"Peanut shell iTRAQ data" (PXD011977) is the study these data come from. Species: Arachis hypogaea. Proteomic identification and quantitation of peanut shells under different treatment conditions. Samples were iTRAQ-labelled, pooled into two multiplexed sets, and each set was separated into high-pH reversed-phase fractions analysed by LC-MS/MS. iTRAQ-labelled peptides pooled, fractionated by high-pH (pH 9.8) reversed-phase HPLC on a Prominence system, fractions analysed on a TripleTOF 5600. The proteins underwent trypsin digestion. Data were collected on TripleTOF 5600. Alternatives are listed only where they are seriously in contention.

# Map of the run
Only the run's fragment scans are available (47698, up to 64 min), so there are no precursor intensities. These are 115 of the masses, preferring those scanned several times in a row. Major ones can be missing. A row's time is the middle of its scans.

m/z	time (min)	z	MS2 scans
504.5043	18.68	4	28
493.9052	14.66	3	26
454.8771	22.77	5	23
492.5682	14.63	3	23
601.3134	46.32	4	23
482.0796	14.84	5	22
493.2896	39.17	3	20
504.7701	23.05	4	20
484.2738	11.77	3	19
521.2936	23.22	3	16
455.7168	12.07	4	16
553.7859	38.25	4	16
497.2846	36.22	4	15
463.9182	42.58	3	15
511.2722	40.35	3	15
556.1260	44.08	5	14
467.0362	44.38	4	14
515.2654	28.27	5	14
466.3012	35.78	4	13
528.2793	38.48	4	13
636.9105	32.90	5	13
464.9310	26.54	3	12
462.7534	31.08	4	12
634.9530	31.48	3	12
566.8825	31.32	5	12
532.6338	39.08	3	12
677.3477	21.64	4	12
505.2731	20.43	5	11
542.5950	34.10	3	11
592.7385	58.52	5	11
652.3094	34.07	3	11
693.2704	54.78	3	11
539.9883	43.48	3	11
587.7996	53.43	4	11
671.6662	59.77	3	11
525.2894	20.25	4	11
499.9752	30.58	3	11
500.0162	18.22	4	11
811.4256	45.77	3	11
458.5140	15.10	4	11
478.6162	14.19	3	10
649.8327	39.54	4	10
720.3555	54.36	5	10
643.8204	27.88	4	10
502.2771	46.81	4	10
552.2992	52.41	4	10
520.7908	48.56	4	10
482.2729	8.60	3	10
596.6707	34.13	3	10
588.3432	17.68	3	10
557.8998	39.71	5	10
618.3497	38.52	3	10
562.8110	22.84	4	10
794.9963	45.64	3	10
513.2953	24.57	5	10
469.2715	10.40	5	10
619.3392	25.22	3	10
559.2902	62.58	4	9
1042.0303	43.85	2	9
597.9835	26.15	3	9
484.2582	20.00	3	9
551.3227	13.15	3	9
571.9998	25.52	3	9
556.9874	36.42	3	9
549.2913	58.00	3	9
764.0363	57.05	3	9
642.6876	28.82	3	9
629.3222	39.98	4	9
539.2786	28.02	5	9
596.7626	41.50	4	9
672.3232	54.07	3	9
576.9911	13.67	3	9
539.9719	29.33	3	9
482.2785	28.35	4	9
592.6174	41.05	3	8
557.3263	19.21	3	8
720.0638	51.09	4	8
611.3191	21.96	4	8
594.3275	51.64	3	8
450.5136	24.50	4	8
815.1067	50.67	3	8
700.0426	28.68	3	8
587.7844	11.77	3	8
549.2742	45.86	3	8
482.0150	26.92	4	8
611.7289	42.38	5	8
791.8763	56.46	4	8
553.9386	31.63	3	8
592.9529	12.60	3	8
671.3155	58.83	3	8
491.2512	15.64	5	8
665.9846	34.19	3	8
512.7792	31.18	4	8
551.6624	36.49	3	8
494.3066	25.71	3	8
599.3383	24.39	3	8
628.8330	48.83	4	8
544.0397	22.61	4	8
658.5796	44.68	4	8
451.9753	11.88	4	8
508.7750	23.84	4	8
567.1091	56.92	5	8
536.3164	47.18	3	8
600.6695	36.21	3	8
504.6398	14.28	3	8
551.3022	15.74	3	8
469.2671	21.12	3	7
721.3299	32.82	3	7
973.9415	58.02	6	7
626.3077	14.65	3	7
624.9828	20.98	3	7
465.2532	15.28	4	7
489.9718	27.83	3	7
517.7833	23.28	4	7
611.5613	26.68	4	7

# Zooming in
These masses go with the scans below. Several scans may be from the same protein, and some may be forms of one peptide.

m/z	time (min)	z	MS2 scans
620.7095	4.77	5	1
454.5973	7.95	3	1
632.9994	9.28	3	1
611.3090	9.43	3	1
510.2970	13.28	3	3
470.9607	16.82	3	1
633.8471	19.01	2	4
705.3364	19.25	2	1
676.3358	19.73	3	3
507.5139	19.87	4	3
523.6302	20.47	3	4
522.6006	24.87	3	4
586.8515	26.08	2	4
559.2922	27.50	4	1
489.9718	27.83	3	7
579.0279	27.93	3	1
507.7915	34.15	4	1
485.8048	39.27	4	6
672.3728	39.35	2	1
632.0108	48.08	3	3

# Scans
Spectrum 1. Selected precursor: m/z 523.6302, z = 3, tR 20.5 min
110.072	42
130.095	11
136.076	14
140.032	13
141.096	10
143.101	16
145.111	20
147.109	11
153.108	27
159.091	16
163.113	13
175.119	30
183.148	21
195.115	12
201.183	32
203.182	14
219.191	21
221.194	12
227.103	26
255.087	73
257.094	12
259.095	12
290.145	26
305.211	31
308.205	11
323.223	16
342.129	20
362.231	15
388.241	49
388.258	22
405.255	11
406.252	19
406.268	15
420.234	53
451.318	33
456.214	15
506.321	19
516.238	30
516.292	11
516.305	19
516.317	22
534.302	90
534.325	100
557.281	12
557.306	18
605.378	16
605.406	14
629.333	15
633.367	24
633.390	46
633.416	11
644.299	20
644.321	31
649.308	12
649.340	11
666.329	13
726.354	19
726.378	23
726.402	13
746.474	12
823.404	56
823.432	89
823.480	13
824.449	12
Assigned peaks: y1 175.119; y2 290.145; y4 516.238; y5 629.333; y6 726.378; y7 823.432; b1 406.268; b2 534.325; b3 633.390; b4 746.474; b2-18 516.305; a2 506.321; a3 605.406; internal PED 342.129; internal PPLP 405.255; intact tag 305.211; y7 13C 824.449
Proposed peptide: [iTRAQ8plex]-TQVIPPLPEDR
Estimated confidence: high, 99%
From: oligopeptidase A (Ahy_A03g011221, A0A445DQ26)

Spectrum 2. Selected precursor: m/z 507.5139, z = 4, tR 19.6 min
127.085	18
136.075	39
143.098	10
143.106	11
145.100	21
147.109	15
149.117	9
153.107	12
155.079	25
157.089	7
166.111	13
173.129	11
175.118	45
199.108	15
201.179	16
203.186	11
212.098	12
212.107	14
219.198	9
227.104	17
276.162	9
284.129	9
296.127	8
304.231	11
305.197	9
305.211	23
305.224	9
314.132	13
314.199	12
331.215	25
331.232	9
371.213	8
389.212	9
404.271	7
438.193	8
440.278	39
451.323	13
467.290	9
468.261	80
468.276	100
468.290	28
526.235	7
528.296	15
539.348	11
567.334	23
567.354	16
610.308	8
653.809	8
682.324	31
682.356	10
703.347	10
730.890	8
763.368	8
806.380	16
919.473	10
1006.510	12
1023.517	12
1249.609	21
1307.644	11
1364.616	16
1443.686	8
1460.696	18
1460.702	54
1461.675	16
Assigned peaks: y1 175.118; y2 331.215; y2^2+ 166.111; y8 1023.517; y10 1249.609; y11^2+ 653.809; y12^2+ 682.324; y13 1460.702; b1 468.276; b2 567.354; y2-17 314.199; y4-17 528.296; y6-17 806.380; y7-17 919.473; y8-17 1006.510; y13-17 1443.686; a1 440.278; a2 539.348; internal PG-28 127.085; internal PG 155.079; internal PE-28 199.108; internal PGG 212.098; internal PE 227.104; internal PES-18 296.127; internal PES 314.132; internal PGGPE 438.193; Y immonium 136.075; intact tag 305.211
Proposed peptide: [iTRAQ8plex]-YVPGGPESIYDVDRR
Estimated confidence: high, 99%
From: oligopeptidase A (Ahy_A03g011221, A0A445DQ26)

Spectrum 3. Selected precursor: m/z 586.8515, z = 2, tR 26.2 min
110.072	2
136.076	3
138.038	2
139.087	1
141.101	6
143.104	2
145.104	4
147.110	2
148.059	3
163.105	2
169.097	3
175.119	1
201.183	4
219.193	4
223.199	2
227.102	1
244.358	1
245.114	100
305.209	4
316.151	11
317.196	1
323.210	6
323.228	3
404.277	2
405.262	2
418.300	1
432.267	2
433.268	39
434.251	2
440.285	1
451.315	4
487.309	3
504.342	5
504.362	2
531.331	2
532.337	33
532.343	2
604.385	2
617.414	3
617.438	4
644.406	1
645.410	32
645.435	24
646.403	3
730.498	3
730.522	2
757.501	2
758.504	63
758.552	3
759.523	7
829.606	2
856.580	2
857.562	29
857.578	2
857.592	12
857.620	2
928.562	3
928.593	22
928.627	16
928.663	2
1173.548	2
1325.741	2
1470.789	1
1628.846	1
Assigned peaks: y1 148.059; y2 245.114; y3 316.151; b1 433.268; b2 532.337; b3 645.435; b4 758.504; b5 857.578; b6 928.627; y2-18 227.102; a1 405.262; a2 504.342; a3 617.438; a4 730.522; internal AP-28 141.101; internal AP 169.097; intact tag 305.209
Proposed peptide: [iTRAQ8plex]-QVLLVAPE
Estimated confidence: high, 99%
From: 2-alkenal reductase (NADP(+)-dependent) (Ahy_B09g095472, A0A444XES3)

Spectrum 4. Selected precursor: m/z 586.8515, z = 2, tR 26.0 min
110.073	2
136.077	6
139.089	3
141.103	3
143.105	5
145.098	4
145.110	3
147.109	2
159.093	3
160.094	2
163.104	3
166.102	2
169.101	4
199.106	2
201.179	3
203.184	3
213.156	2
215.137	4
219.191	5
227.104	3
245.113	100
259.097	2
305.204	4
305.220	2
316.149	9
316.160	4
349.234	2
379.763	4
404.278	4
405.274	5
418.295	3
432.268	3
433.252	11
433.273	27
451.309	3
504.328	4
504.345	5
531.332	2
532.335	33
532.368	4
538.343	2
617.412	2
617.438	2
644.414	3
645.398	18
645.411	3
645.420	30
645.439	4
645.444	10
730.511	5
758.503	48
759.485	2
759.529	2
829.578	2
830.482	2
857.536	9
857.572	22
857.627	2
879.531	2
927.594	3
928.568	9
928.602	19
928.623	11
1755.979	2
Same precursor as scan 3 and at about the same time. The peaks in common include scan 3's b1, b2, b3, b4, b5, b6, y2 and y3.
Assigned peaks: y2 245.113; y3 316.149; b1 433.273; b2 532.335; b3 645.420; b4 758.503; b5 857.572; b6 928.623; y2-18 227.104; a1 405.274; a2 504.345; a4 730.511; a5 829.578; internal VL 213.156
Proposed peptide: [iTRAQ8plex]-QVLLVAPE
Estimated confidence: high, 99%
From: 2-alkenal reductase (NADP(+)-dependent) (Ahy_B09g095472, A0A444XES3)

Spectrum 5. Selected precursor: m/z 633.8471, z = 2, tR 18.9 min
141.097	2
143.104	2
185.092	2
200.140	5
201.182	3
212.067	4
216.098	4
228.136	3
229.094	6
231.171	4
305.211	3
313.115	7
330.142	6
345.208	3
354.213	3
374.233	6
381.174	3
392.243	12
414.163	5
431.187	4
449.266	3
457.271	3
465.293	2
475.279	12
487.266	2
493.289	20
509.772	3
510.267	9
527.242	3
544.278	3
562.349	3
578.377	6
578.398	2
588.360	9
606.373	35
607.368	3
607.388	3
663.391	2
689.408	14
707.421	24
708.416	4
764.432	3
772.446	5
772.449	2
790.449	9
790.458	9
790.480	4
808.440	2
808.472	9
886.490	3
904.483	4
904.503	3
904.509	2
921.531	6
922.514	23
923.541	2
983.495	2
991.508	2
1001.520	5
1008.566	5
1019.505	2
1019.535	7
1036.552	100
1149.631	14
Assigned peaks: y2 231.171; y3 345.208; b1 392.243; b2 493.289; b3 606.373; b4 707.421; b5 808.472; b6 922.514; b7 1036.552; b8 1149.631; b2-18 475.279; b3-18 588.360; b4-18 689.408; b5-18 790.458; b6-18 904.503; b7-17 1019.535; a2 465.293; a3 578.377; a7 1008.566; internal NI-28 200.140; internal TN 216.098; internal NI 228.136; internal NN 229.094; internal TNN 330.142; internal TTNN 431.187; intact tag 305.211; b3 13C 607.368; b4 13C 708.416
Proposed peptide: [iTRAQ8plex]-STLTTNNIV
Estimated confidence: high, 99%
From: Legume lectin domain-containing protein (Ahy_A07g036504, A0A445CGB9)

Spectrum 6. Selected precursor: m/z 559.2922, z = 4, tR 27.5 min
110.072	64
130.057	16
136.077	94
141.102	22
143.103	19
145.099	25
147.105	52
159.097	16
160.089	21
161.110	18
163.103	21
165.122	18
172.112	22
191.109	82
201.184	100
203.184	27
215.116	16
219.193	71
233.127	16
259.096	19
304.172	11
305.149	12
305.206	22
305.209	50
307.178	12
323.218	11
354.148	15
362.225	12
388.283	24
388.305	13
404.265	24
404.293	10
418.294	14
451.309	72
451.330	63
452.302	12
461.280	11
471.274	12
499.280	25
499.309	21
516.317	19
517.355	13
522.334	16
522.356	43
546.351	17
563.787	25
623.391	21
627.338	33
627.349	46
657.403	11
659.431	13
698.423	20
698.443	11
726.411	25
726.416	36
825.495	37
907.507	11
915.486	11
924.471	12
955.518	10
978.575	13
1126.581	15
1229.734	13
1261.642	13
Assigned peaks: y1 451.309; y2 522.356; b1 362.225; b2 499.280; b3 627.349; b4 726.416; b5 825.495; b8 1126.581; b8^2+ 563.787; a4 698.423; H immonium 110.072; Y immonium 136.077; intact tag 305.209
Proposed peptide: [iTRAQ8plex]-GHQVVEDGYEFFAK[iTRAQ8plex]
Estimated confidence: high, 99%
From: Serine/threonine-protein phosphatase (Ahy_B06g081005, A0A444YJY2)

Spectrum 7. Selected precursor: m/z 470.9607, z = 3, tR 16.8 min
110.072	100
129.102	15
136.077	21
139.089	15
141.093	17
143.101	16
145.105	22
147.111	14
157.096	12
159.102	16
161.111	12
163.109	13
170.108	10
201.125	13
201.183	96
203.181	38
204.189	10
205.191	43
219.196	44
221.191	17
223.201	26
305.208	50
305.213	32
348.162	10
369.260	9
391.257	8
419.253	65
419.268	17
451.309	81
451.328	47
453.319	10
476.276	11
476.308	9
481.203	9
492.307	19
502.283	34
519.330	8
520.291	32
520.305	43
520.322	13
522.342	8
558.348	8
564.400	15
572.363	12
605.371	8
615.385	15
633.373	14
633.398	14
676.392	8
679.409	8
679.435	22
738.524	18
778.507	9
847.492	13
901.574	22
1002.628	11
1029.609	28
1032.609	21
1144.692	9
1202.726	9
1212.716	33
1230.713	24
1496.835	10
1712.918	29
Assigned peaks: y1 451.328; y2 564.400; y3 679.435; y4 778.507; b1 419.253; b2 520.305; b3 633.398; b5 847.492; b2-18 502.283; b3-18 615.385; a1 391.257; a2 492.307; intact tag 305.213
Proposed peptide: [iTRAQ8plex]-NTLVDLK[iTRAQ8plex]
Estimated confidence: high, 99%
From: Mitochondrial outer membrane protein porin (Ahy_B05g079689, A0A444ZAL2)

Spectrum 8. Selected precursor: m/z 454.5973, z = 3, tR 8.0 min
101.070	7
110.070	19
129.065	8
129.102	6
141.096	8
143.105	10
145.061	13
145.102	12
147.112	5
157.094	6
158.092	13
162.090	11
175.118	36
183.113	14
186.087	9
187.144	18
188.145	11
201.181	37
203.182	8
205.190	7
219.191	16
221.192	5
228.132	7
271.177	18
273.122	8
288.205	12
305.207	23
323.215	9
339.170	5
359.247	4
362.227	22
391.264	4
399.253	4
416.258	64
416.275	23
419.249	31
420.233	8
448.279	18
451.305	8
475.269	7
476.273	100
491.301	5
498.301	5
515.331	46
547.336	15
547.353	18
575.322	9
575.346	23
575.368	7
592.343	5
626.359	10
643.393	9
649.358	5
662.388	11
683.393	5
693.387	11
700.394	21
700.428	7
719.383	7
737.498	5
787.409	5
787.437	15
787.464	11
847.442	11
Assigned peaks: y1 175.118; y2 288.205; y3 359.247; y4 416.258; y5 515.331; y6 643.393; y7 700.394; y8 787.437; b1 362.227; b2 419.249; b3 476.273; b4 575.346; b5 662.388; b6 719.383; b7 847.442; y1-17 158.092; y2-17 271.177; y5-17 498.301; y6-17 626.359; y7-17 683.393; a2 391.264; a3 448.279; a4 547.353; internal GA 129.065; internal GV-28 129.102; internal SG 145.061; internal GV 157.094; internal GQ 186.087; internal QV 228.132; internal SGQ 273.122; Q immonium 101.070; intact tag 305.207
Proposed peptide: [iTRAQ8plex]-GGGVSGQVGAIR
Estimated confidence: high, 99%
From: V-type proton ATPase subunit S1/VOA1 transmembrane domain-containing protein (Ahy_B03g067646, A0A445A7D3)

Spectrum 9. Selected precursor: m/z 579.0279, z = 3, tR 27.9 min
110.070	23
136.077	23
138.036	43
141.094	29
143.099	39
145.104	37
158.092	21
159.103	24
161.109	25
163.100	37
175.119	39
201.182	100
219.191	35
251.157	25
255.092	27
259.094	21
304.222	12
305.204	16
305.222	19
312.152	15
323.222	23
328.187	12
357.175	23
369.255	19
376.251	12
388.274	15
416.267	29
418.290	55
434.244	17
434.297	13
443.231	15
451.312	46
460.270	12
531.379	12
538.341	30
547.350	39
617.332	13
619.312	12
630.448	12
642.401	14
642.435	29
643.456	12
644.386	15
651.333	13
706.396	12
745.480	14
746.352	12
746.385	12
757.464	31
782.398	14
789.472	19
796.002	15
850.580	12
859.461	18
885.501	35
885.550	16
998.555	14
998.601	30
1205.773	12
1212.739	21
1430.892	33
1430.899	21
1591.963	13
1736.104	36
Assigned peaks: y1 175.119; y4 416.267; y6 642.435; y7 757.464; y8 885.501; y9 998.601; b1^2+ 369.255; b2 850.580; b4^2+ 547.350; b8^2+ 745.480; y1-17 158.092; y3-17 328.187; y8-18^2+ 434.244; b4-18^2+ 538.341; internal LQD 357.175
Proposed peptide: [iTRAQ8plex]-K[iTRAQ8plex]LQDLIAVAR
Estimated confidence: high, 99%
From: a variant or close relative of NADP-dependent oxidoreductase domain-containing protein (Ahy_B04g072631, A0A444ZNL5)

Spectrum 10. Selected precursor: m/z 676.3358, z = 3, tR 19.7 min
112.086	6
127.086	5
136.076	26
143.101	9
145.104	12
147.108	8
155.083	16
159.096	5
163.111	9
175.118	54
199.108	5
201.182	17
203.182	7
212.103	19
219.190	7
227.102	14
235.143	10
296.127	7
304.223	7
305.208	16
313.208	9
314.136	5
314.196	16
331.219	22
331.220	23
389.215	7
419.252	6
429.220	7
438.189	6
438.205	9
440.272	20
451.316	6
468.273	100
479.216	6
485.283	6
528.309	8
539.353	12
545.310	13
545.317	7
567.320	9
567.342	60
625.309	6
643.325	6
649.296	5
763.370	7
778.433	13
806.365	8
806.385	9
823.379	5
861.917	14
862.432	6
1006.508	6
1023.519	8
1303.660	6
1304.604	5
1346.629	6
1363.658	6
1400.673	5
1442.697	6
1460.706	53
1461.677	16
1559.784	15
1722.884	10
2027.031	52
Same neutral mass as scan 2, in a different charge state and at about the same time. Recurring here: that scan's b1, b2, y1, y2, y8 and y13.
Assigned peaks: y1 175.118; y2 331.220; y4 545.317; y8 1023.519; y10^2+ 625.309; y12 1363.658; y13 1460.706; y14 1559.784; b1 468.273; b2 567.342; b5 778.433; y2-18 313.208; y2-17 314.196; y3-17 429.220; y6-17 806.385; y12-17 1346.629; y13-18 1442.697; a1 440.272; a2 539.353; precursor 2027.031; internal PG-28 127.086; internal PG 155.083; internal PE-28 199.108; internal PGG 212.103; internal PE 227.102; internal PES-18 296.127; internal PES 314.136; internal SIYD 479.216; R-17 immonium 112.086; Y immonium 136.076; intact tag 305.208
Proposed peptide: [iTRAQ8plex]-YVPGGPESIYDVDRR
Estimated confidence: high, 99%
From: oligopeptidase A (Ahy_A03g011221, A0A445DQ26)

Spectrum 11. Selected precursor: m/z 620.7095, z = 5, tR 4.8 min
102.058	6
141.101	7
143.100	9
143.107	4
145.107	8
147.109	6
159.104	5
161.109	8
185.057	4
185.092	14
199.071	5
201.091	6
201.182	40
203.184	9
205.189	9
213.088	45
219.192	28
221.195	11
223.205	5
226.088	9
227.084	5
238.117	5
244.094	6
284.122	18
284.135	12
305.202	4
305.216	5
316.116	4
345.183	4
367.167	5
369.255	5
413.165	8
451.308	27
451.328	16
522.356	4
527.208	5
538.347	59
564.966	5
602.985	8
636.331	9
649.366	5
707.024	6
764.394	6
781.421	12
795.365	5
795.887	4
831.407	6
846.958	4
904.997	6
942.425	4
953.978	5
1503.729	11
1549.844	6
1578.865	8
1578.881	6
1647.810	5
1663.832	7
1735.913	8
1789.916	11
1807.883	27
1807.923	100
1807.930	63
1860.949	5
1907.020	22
Assigned peaks: y1 451.328; y2 538.347; y4 781.421; b1^2+ 369.255; b8 1578.865; b9^2+ 846.958; b9^3+ 564.966; b10 1807.930; b11 1907.020; b11^2+ 953.978; b11^3+ 636.331; b13^3+ 707.024; y3-18 649.366; y4-17 764.394; y11-18 1503.729; b10-18 1789.916; internal PDA 284.122; internal DAE 316.116; internal PDAE 413.165; internal PDAEN 527.208
Proposed peptide: [iTRAQ8plex]-K[iTRAQ8plex]EERPSNENDVPDAENESK[iTRAQ8plex]
Estimated confidence: high, 99%
From: Lysine-specific demethylase (Ahy_B09g099680, A0A444XUG9)

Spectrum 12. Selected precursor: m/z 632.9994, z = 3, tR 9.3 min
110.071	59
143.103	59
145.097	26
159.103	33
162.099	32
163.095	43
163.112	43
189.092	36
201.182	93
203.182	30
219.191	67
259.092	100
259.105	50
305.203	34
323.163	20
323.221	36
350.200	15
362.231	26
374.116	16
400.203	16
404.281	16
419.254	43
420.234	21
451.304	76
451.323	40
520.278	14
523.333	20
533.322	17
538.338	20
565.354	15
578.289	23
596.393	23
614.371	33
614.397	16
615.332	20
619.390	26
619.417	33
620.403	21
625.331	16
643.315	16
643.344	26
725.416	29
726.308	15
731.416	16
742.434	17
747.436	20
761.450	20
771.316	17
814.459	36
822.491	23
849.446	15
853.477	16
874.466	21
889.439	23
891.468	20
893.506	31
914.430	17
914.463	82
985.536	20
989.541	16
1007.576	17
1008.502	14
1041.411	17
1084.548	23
Assigned peaks: y1 451.323; y2 614.371; b1 362.231; b2 419.254; b4 643.344; b5 742.434; b7 914.463; b9 1084.548; b10^2+ 578.289; y3-17 725.416; b4-18 625.331; H immonium 110.071
Proposed peptide: [iTRAQ8plex]-GGHSVGDVAAQYK[iTRAQ8plex]
Estimated confidence: high, 99%
From: Mitochondrial outer membrane protein porin (Ahy_B05g079689, A0A444ZAL2)

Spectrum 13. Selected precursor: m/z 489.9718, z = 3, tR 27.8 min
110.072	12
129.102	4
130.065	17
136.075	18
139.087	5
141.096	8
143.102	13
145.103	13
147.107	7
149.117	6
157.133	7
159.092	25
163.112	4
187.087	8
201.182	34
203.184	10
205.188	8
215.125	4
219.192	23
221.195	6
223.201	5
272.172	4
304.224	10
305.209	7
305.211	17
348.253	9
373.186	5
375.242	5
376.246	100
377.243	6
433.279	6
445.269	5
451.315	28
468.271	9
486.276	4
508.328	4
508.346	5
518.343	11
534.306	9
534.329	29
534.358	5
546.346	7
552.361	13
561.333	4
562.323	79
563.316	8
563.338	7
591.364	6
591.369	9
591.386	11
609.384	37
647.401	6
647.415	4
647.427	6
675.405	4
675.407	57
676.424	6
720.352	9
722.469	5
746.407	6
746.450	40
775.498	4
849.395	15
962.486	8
Assigned peaks: y1 451.315; y2 552.361; y3 609.384; y4 722.469; b1 376.246; b2 562.323; b3 675.407; b4 746.450; y2-18 534.358; y3-18 591.369; y5-18 775.498; a1 348.253; a2 534.329; a3 647.415; W immonium 159.092; intact tag 305.211; b1 13C 377.243
Proposed peptide: [iTRAQ8plex]-AWLALGTK[iTRAQ8plex]
Estimated confidence: high, 99%
From: ERBB-3 BINDING PROTEIN 1 (Ahy_B04g071034, A0A444ZJQ9)

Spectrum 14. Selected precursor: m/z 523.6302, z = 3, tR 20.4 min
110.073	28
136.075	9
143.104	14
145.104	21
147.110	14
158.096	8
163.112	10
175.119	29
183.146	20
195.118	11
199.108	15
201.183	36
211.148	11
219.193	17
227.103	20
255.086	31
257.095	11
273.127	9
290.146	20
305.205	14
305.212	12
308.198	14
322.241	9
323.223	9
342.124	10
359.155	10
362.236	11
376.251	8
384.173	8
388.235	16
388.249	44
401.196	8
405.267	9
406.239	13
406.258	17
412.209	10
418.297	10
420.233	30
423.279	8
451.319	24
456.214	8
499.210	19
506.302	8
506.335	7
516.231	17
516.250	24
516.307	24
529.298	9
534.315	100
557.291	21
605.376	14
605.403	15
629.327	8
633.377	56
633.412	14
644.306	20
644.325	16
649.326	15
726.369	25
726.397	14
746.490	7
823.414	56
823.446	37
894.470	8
The same precursor as scan 1 and at about the same time. Shared peaks include scan 1's b3, b4, y1, y2, y4, y5, y6 and y7.
Assigned peaks: y1 175.119; y2 290.146; y4 516.250; y5 629.327; y6 726.369; y7 823.446; y7^2+ 412.209; b1 406.258; b2 534.315; b3 633.377; b4 746.490; y1-17 158.096; y2-17 273.127; y4-17 499.210; b2-18 516.307; a2 506.335; a3 605.403; internal IPP 308.198; internal PPLPED 649.326; intact tag 305.212
Proposed peptide: [iTRAQ8plex]-TQVIPPLPEDR
Estimated confidence: high, 99%
From: oligopeptidase A (Ahy_A03g011221, A0A445DQ26)

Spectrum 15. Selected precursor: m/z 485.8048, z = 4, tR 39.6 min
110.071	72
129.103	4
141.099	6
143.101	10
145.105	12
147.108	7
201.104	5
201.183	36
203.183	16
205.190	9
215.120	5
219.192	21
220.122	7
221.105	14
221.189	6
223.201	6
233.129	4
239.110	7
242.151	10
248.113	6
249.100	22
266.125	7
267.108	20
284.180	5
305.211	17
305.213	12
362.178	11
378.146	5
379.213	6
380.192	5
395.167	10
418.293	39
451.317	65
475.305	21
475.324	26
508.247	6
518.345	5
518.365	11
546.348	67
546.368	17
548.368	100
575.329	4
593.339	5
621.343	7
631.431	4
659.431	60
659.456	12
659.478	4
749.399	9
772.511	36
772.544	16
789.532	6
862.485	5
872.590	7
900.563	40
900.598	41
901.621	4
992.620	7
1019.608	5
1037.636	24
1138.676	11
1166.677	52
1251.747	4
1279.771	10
Assigned peaks: y1 451.317; y2 548.368; b1 418.293; b2 475.324; b3 546.348; b4 659.431; b5 772.511; b6 900.598; b7 1037.636; b8 1166.677; b9 1279.771; b7-18 1019.608; b8-17^2+ 575.329; a3 518.365; a6 872.590; a8 1138.676; internal HE-28 239.110; internal LQ 242.151; internal HE-18 249.100; internal QH 266.125; internal HE 267.108; internal HEI-18 362.178; internal HEI 380.192; internal QHE 395.167; internal LQHE 508.247; H immonium 110.071; intact tag 305.211
Proposed peptide: [iTRAQ8plex]-LGALLQHEIIPK[iTRAQ8plex]
Estimated confidence: high, 99%
From: Mitochondrial outer membrane protein porin (Ahy_B05g079689, A0A444ZAL2)

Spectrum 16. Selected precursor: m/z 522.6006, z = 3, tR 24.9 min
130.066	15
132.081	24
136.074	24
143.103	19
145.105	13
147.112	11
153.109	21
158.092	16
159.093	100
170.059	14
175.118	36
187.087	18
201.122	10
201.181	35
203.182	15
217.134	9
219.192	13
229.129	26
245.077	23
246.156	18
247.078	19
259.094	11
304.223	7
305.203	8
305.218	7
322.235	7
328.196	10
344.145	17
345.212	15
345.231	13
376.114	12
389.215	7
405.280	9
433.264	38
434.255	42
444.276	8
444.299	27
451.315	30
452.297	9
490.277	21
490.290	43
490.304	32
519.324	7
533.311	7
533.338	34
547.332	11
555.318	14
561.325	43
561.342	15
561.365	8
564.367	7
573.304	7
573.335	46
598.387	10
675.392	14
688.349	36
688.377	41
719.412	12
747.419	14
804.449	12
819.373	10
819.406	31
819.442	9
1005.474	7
Assigned peaks: y1 175.118; y2 246.156; y3 345.231; y4 444.299; y5 573.335; y6 688.349; y7 819.406; y8 1005.474; b1 433.264; b2 490.290; b3 561.325; b4 747.419; y1-17 158.092; y2-17 229.129; y3-17 328.196; y5-18 555.318; a1 405.280; a3 533.338; a4 719.412; internal DE 245.077; internal MD 247.078; internal DEV 344.145; internal MDE 376.114; W immonium 159.093; intact tag 305.218
Proposed peptide: [iTRAQ8plex]-QGAWMDEVVAR
Estimated confidence: high, 99%
From: oligopeptidase A (Ahy_A03g011221, A0A445DQ26)

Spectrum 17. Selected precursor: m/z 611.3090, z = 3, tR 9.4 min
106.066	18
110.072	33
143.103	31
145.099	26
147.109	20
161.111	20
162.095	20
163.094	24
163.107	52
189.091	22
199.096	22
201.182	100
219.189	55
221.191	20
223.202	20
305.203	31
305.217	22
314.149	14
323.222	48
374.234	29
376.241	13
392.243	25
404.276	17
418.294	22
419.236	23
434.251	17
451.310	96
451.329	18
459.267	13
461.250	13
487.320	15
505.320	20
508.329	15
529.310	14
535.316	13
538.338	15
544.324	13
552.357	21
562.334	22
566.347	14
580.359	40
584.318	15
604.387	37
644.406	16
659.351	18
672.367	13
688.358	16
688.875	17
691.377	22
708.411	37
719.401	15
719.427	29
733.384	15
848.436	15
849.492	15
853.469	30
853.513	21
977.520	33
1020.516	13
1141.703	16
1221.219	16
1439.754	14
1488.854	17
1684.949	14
Assigned peaks: y1 451.310; y2 580.359; y3 708.411; b1 392.243; b2 505.320; b3 604.387; b4 719.427; b5 848.436; b6 977.520; y2-18 562.334; y3-17 691.377; y4-18^2+ 419.236; b2-18 487.320
Proposed peptide: [iTRAQ8plex]-SLVDEEM[Oxidation]QEK[iTRAQ8plex]
Estimated confidence: high, 99%
From: Isopenicillin N synthase-like Fe(2+) 2OG dioxygenase domain-containing protein (Ahy_A08g040688, A0A445BZZ1)

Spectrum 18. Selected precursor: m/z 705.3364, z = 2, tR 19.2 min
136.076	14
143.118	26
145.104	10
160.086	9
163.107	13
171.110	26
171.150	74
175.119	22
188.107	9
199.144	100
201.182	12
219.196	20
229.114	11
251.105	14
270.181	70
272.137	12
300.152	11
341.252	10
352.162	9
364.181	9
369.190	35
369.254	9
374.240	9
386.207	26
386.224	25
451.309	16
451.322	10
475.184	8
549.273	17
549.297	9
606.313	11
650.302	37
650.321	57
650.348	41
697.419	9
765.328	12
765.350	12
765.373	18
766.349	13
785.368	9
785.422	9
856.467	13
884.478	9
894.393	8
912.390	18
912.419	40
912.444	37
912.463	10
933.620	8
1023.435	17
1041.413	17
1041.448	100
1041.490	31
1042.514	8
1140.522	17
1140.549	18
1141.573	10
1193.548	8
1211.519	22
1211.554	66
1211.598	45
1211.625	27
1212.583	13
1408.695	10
Assigned peaks: y1 175.119; y3 386.207; y4 549.273; y5 650.321; y6 765.350; y7 912.419; y8 1041.448; y9 1140.522; y10 1211.554; b2 199.144; b3 270.181; b4 369.254; y2-17 272.137; y3-17 369.190; y7-18 894.393; y8-18 1023.435; y10-18 1193.548; a2 171.150; a4 341.252; internal VA-28 143.118; internal VA 171.110; internal VE 229.114; internal AVE 300.152; Y immonium 136.076
Proposed peptide: VVAVEFDTYPNR
Estimated confidence: high, 99%
From: Legume lectin domain-containing protein (Ahy_A07g036504, A0A445CGB9)

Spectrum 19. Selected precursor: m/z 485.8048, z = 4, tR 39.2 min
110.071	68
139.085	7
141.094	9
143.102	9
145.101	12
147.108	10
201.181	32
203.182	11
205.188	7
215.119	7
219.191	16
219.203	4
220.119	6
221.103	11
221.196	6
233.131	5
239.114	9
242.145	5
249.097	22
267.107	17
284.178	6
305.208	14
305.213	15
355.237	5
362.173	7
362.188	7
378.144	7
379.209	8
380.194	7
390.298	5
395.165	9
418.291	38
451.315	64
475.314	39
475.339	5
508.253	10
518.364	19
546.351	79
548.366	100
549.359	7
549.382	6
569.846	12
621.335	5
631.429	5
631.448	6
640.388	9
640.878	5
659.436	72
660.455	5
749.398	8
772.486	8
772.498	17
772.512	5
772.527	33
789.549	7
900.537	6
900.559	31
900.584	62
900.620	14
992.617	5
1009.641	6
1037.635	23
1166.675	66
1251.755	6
The same precursor as scan 15 and at about the same time. The peaks in common include scan 15's b3, b4, b5, b6, b7, b8, y1 and y2.
Assigned peaks: y1 451.315; y2 548.366; b1 418.291; b2 475.314; b3 546.351; b4 659.436; b5 772.527; b6 900.584; b7 1037.635; b8 1166.675; b9^2+ 640.388; a1 390.298; a3 518.364; a4 631.448; a7 1009.641; internal HE-28 239.114; internal LQ 242.145; internal HE-18 249.097; internal HE 267.107; internal LLQ 355.237; internal LQH 379.209; internal HEI 380.194; internal QHE 395.165; internal LQHE 508.253; H immonium 110.071; intact tag 305.213
Proposed peptide: [iTRAQ8plex]-LGALLQHEIIPK[iTRAQ8plex]
Estimated confidence: high, 99%
From: Mitochondrial outer membrane protein porin (Ahy_B05g079689, A0A444ZAL2)

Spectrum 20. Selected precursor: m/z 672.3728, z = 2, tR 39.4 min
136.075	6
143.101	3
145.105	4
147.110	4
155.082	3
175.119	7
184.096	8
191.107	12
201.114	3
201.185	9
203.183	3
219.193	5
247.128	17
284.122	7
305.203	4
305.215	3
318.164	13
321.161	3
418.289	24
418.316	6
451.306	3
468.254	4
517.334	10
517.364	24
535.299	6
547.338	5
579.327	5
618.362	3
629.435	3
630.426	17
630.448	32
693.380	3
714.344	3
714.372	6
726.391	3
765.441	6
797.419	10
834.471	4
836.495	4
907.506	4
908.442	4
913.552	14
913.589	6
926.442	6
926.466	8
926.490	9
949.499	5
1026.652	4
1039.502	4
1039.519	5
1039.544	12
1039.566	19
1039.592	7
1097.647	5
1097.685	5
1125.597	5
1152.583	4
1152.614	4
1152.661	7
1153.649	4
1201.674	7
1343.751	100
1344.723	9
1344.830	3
Assigned peaks: y1 175.119; y5 579.327; y6 726.391; y7 797.419; y8 926.466; b1 418.289; b2 547.338; b3 618.362; b4 765.441; b5 836.495; b6 907.506; y2-17 321.161; y8-18 908.442; precursor 1343.751; Y immonium 136.075; intact tag 305.215
Proposed peptide: [iTRAQ8plex]-LEAFAAVYR
Estimated confidence: high, 99%
From: 40S ribosomal protein S7 (Ahy_B05g075091, A0A444Z0F7)

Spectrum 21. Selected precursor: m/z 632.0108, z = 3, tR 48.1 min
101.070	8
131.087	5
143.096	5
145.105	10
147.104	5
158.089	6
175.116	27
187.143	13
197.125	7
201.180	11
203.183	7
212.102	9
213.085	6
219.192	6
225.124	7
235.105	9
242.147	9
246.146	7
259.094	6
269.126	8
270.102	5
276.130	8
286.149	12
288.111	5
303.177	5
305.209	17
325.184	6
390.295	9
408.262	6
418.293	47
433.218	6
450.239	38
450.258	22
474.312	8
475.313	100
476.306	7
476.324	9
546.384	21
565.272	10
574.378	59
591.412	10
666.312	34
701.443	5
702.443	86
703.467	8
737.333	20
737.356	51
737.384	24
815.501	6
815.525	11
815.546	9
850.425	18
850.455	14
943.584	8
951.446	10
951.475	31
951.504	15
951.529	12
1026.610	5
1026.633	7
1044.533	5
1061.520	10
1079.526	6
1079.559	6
Assigned peaks: y1 175.116; y2 303.177; y3 450.239; y4 565.272; y5 666.312; y6 737.356; y7 850.455; y8 951.475; y9 1079.559; b1 418.293; b2 475.313; b3 574.378; b4 702.443; b5 815.525; b6 943.584; y1-17 158.089; y2-17 286.149; y3-17 433.218; y9-18 1061.520; b7-18 1026.633; a1 390.295; a3 546.384; internal QL 242.147; internal FQ 276.130; Q immonium 101.070; intact tag 305.209; b2 13C 476.324
Proposed peptide: [iTRAQ8plex]-LGVQLQTIATDFQR
Estimated confidence: high, 99%
From: Proteasome subunit beta (Ahy_A05g022541, A0A445D0T6)

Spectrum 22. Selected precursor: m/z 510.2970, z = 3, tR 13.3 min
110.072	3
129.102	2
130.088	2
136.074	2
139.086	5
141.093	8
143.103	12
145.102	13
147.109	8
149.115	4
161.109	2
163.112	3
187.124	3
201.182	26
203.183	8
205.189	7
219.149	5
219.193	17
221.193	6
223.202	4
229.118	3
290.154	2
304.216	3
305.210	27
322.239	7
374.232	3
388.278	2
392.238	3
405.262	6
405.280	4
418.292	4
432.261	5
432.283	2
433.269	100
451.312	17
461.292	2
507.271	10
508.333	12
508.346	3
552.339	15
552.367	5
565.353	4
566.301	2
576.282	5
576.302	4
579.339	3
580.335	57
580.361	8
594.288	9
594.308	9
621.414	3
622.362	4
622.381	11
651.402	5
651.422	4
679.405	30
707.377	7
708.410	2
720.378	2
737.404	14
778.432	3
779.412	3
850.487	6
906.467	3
Assigned peaks: y1 451.312; y2 565.353; y3 622.381; y4 737.404; y5 850.487; b1 433.269; b2 580.335; b3 679.405; y4-17 720.378; a1 405.280; a2 552.339; a3 651.402; internal ID 229.118; intact tag 305.210
Proposed peptide: [iTRAQ8plex]-QFVIDGNK[iTRAQ8plex]
Estimated confidence: high, 99%
From: ERBB-3 BINDING PROTEIN 1 (Ahy_B04g071034, A0A444ZJQ9)

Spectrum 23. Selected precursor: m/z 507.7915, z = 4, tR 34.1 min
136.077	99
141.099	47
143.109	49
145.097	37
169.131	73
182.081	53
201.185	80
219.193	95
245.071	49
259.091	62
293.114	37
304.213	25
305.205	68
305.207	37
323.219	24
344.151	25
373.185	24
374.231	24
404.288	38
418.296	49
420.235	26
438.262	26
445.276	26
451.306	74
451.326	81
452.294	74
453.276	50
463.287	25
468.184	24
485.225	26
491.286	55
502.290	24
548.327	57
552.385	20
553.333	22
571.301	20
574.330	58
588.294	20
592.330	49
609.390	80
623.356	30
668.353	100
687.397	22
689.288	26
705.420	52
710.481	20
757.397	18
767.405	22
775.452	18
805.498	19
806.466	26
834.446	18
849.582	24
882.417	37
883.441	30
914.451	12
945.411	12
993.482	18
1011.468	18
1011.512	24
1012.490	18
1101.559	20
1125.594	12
Assigned peaks: y1 451.326; y3 609.390; y3^2+ 305.205; y5 805.498; b1 452.294; b2 553.333; b3 668.353; b4 767.405; b5 882.417; b6 1011.512; y6-17^2+ 451.306; b6-18 993.482; internal VDE 344.151
Proposed peptide: [iTRAQ8plex]-FTDVDEVIPVSAK[iTRAQ8plex]
Estimated confidence: high, 99%
From: Era-type G domain-containing protein (Ahy_B10g103674, A0A444X413)

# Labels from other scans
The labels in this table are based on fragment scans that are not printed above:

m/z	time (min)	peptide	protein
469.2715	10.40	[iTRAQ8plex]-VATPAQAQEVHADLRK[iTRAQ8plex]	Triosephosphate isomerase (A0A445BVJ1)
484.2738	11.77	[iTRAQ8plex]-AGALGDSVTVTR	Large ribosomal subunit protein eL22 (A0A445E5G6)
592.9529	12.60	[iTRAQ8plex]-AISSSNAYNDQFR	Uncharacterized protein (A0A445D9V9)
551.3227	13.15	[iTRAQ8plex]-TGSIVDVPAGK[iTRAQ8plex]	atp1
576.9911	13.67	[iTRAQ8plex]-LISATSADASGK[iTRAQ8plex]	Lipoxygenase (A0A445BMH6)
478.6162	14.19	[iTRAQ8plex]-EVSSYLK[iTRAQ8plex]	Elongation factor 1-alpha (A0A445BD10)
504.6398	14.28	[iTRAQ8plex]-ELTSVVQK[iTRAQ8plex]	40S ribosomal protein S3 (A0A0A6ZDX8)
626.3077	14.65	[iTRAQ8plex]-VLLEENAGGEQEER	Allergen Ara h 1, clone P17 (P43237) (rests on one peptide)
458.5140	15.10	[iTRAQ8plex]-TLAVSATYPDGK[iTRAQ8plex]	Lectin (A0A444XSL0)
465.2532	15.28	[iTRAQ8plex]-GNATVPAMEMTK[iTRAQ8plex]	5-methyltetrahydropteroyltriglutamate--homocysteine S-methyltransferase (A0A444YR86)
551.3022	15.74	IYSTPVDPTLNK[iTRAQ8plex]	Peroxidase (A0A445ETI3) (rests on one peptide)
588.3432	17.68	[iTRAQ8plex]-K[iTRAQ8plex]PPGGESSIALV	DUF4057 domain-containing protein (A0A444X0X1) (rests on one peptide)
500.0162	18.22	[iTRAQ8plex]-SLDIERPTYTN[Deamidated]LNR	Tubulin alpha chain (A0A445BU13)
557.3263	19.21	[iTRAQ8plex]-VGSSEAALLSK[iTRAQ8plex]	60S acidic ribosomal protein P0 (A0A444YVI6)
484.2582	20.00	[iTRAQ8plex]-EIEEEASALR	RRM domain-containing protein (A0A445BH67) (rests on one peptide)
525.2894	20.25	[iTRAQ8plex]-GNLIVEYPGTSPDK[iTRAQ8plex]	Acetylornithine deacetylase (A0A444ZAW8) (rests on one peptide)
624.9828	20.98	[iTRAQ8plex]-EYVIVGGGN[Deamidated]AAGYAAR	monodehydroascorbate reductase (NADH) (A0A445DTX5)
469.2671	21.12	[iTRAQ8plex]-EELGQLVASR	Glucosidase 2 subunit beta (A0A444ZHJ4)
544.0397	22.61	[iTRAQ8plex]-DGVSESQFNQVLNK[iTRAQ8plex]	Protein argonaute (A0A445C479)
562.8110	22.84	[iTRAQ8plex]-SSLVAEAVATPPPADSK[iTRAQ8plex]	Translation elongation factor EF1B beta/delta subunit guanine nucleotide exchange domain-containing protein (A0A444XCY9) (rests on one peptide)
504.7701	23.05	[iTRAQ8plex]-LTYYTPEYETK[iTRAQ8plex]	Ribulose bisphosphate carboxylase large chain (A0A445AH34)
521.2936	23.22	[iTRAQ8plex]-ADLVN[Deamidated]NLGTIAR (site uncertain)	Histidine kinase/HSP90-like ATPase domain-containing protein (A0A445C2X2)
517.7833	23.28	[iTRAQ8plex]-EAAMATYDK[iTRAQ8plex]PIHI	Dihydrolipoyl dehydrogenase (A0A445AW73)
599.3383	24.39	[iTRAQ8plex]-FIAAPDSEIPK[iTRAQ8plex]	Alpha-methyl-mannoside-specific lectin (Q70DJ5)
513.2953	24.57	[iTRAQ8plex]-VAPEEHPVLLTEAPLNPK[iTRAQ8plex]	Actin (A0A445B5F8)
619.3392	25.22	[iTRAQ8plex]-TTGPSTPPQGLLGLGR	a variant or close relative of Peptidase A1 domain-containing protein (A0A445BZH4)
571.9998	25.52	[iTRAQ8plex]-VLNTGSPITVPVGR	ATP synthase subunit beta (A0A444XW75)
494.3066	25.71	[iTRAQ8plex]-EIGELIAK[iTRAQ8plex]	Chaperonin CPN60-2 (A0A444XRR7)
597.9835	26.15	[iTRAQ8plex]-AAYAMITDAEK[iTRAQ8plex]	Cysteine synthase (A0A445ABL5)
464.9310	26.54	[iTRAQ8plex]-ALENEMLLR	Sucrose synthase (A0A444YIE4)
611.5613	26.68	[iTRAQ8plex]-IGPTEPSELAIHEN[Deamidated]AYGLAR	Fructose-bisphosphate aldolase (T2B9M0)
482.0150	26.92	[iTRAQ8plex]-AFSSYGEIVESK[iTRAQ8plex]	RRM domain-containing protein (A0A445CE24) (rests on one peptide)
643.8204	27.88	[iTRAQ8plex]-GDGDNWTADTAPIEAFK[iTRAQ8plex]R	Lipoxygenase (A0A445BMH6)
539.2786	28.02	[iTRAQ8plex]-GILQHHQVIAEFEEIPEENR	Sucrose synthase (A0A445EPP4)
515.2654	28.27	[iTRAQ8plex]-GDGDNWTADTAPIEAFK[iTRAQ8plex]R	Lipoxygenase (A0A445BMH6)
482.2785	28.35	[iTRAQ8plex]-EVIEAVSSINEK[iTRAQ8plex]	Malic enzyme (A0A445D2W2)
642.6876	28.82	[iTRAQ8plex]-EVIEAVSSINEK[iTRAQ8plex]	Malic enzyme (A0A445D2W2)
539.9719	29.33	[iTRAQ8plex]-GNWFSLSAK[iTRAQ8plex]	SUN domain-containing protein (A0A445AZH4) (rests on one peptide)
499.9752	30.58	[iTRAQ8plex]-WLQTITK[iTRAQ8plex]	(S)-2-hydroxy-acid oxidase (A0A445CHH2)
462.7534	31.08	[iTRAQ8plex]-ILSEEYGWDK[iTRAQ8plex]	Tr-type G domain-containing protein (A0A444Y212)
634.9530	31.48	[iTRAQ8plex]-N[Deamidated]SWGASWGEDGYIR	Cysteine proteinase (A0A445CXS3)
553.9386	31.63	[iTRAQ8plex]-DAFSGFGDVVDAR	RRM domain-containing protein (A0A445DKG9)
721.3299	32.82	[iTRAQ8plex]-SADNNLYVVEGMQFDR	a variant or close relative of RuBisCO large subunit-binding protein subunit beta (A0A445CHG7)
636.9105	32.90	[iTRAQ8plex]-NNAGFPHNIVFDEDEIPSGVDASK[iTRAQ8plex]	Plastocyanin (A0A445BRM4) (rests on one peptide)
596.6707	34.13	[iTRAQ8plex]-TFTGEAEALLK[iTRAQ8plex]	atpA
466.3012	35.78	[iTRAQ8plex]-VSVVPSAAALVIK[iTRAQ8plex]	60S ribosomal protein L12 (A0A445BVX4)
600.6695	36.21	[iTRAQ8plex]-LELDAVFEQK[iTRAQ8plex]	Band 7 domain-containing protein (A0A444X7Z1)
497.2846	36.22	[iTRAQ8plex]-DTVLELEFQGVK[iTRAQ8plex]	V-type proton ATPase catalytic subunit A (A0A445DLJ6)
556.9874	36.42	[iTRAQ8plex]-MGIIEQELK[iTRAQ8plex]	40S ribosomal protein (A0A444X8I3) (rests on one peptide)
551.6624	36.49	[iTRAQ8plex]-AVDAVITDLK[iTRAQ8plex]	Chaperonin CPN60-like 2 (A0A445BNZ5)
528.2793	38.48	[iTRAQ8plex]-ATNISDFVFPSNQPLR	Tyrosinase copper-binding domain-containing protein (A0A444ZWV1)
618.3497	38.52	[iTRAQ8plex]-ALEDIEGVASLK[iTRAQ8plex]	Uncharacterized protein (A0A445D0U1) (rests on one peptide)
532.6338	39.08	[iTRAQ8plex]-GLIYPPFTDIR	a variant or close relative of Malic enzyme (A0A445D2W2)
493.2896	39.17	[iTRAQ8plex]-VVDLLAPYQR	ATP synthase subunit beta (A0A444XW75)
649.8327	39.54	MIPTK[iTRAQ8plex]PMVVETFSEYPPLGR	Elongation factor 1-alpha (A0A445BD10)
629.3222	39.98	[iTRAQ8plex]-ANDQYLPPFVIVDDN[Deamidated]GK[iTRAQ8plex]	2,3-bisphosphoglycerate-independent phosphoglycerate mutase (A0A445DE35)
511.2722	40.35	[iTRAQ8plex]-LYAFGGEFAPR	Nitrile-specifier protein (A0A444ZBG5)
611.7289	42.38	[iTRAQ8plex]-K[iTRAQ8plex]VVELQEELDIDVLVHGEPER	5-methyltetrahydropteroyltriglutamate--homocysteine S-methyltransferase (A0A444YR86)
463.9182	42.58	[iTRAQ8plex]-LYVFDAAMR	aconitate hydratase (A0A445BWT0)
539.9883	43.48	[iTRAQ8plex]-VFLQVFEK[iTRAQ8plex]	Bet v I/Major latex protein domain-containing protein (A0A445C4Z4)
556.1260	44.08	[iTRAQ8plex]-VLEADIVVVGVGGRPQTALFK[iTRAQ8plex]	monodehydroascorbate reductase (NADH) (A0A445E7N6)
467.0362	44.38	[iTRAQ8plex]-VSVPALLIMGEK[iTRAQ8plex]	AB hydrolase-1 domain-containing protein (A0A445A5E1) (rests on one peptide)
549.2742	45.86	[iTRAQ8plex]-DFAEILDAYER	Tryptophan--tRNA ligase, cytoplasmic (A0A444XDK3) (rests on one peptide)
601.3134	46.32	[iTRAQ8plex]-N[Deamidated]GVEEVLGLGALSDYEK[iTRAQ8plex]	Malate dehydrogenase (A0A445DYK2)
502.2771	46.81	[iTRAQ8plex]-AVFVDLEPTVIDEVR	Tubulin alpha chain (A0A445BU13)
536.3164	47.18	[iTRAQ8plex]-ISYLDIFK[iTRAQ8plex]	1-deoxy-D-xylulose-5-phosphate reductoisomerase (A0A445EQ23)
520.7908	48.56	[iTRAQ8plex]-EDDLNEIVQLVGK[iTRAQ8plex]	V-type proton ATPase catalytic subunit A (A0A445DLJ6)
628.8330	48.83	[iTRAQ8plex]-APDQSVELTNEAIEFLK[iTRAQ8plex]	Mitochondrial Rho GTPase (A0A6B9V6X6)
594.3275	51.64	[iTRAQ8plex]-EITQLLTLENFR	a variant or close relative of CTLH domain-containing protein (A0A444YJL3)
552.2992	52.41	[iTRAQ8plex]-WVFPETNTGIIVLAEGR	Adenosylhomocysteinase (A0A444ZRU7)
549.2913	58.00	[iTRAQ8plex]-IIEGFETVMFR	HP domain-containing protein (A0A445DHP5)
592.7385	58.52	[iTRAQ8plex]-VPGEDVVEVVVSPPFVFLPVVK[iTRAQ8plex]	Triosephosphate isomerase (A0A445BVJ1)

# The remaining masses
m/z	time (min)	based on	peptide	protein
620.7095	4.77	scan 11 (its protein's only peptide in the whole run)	[iTRAQ8plex]-K[iTRAQ8plex]EERPSNENDVPDAENESK[iTRAQ8plex]	Lysine-specific demethylase (A0A444XUG9) (rests on one peptide)
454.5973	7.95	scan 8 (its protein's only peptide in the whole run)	[iTRAQ8plex]-GGGVSGQVGAIR	V-type proton ATPase subunit S1/VOA1 transmembrane domain-containing protein (A0A445A7D3) (rests on one peptide)
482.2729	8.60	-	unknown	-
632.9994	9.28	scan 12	[iTRAQ8plex]-GGHSVGDVAAQYK[iTRAQ8plex]	Mitochondrial outer membrane protein porin (A0A444ZAL2)
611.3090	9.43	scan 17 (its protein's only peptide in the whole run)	[iTRAQ8plex]-SLVDEEM[Oxidation]QEK[iTRAQ8plex]	Isopenicillin N synthase-like Fe(2+) 2OG dioxygenase domain-containing protein (A0A445BZZ1) (rests on one peptide)
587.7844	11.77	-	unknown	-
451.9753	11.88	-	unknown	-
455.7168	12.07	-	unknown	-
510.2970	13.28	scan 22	[iTRAQ8plex]-QFVIDGNK[iTRAQ8plex]	ERBB-3 BINDING PROTEIN 1 (A0A444ZJQ9)
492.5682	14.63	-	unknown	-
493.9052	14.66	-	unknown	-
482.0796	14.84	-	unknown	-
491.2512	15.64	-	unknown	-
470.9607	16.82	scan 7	[iTRAQ8plex]-NTLVDLK[iTRAQ8plex]	Mitochondrial outer membrane protein porin (A0A444ZAL2)
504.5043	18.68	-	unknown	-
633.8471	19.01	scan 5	[iTRAQ8plex]-STLTTNNIV	Legume lectin domain-containing protein (A0A445CGB9)
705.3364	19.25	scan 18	VVAVEFDTYPNR	Legume lectin domain-containing protein (A0A445CGB9)
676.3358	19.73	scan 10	[iTRAQ8plex]-YVPGGPESIYDVDRR	oligopeptidase A (A0A445DQ26)
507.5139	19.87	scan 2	[iTRAQ8plex]-YVPGGPESIYDVDRR	oligopeptidase A (A0A445DQ26)
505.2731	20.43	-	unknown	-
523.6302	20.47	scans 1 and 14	[iTRAQ8plex]-TQVIPPLPEDR	oligopeptidase A (A0A445DQ26)
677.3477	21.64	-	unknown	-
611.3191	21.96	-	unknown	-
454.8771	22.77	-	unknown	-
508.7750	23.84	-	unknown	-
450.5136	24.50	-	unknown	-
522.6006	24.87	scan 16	[iTRAQ8plex]-QGAWMDEVVAR	oligopeptidase A (A0A445DQ26)
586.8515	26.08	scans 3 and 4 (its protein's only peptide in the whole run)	[iTRAQ8plex]-QVLLVAPE	2-alkenal reductase (NADP(+)-dependent) (A0A444XES3) (rests on one peptide)
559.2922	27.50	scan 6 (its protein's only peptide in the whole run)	[iTRAQ8plex]-GHQVVEDGYEFFAK[iTRAQ8plex]	Serine/threonine-protein phosphatase (A0A444YJY2) (rests on one peptide)
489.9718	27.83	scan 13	[iTRAQ8plex]-AWLALGTK[iTRAQ8plex]	ERBB-3 BINDING PROTEIN 1 (A0A444ZJQ9)
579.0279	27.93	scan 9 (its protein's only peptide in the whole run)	[iTRAQ8plex]-K[iTRAQ8plex]LQDLIAVAR	a variant or close relative of NADP-dependent oxidoreductase domain-containing protein (A0A444ZNL5) (rests on one peptide)
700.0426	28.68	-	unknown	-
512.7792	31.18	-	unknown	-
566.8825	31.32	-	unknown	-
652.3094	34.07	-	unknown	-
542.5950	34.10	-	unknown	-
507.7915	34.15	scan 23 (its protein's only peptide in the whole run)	[iTRAQ8plex]-FTDVDEVIPVSAK[iTRAQ8plex]	Era-type G domain-containing protein (A0A444X413) (rests on one peptide)
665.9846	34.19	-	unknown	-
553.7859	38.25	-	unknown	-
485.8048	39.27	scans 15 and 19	[iTRAQ8plex]-LGALLQHEIIPK[iTRAQ8plex]	Mitochondrial outer membrane protein porin (A0A444ZAL2)
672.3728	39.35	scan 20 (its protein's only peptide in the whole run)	[iTRAQ8plex]-LEAFAAVYR	40S ribosomal protein S7 (A0A444Z0F7) (rests on one peptide)
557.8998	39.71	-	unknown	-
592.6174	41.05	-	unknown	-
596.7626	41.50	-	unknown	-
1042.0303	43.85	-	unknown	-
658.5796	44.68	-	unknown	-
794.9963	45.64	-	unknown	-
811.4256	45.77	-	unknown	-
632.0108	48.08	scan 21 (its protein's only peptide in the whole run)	[iTRAQ8plex]-LGVQLQTIATDFQR	Proteasome subunit beta (A0A445D0T6) (rests on one peptide)
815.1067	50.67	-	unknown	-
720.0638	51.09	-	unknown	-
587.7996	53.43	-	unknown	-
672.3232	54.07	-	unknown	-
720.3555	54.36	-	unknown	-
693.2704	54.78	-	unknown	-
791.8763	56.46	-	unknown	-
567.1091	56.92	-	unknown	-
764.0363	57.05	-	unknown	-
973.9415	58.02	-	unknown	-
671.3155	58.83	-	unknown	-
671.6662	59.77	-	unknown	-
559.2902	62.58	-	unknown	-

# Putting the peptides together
- Scans 1, 2, 10, 14 and 16: 3 peptides of oligopeptidase A (Ahy_A03g011221, A0A445DQ26). These scans cover residues 468-478, 617-631 and 636-646 of its 739 residues.
- Scans 5 and 18: 2 peptides of Legume lectin domain-containing protein (Ahy_A07g036504, A0A445CGB9). These scans cover residues 122-133 and 231-239 of its 239 residues.
- Scans 7, 12, 15 and 19: 3 peptides of Mitochondrial outer membrane protein porin (Ahy_B05g079689, A0A444ZAL2). These scans cover residues 87-99, 102-108 and 275-286 of its 314 residues.
- Scans 13 and 22: 2 peptides of ERBB-3 BINDING PROTEIN 1 (Ahy_B04g071034, A0A444ZJQ9). These scans cover residues 190-197 and 350-357 of its 391 residues.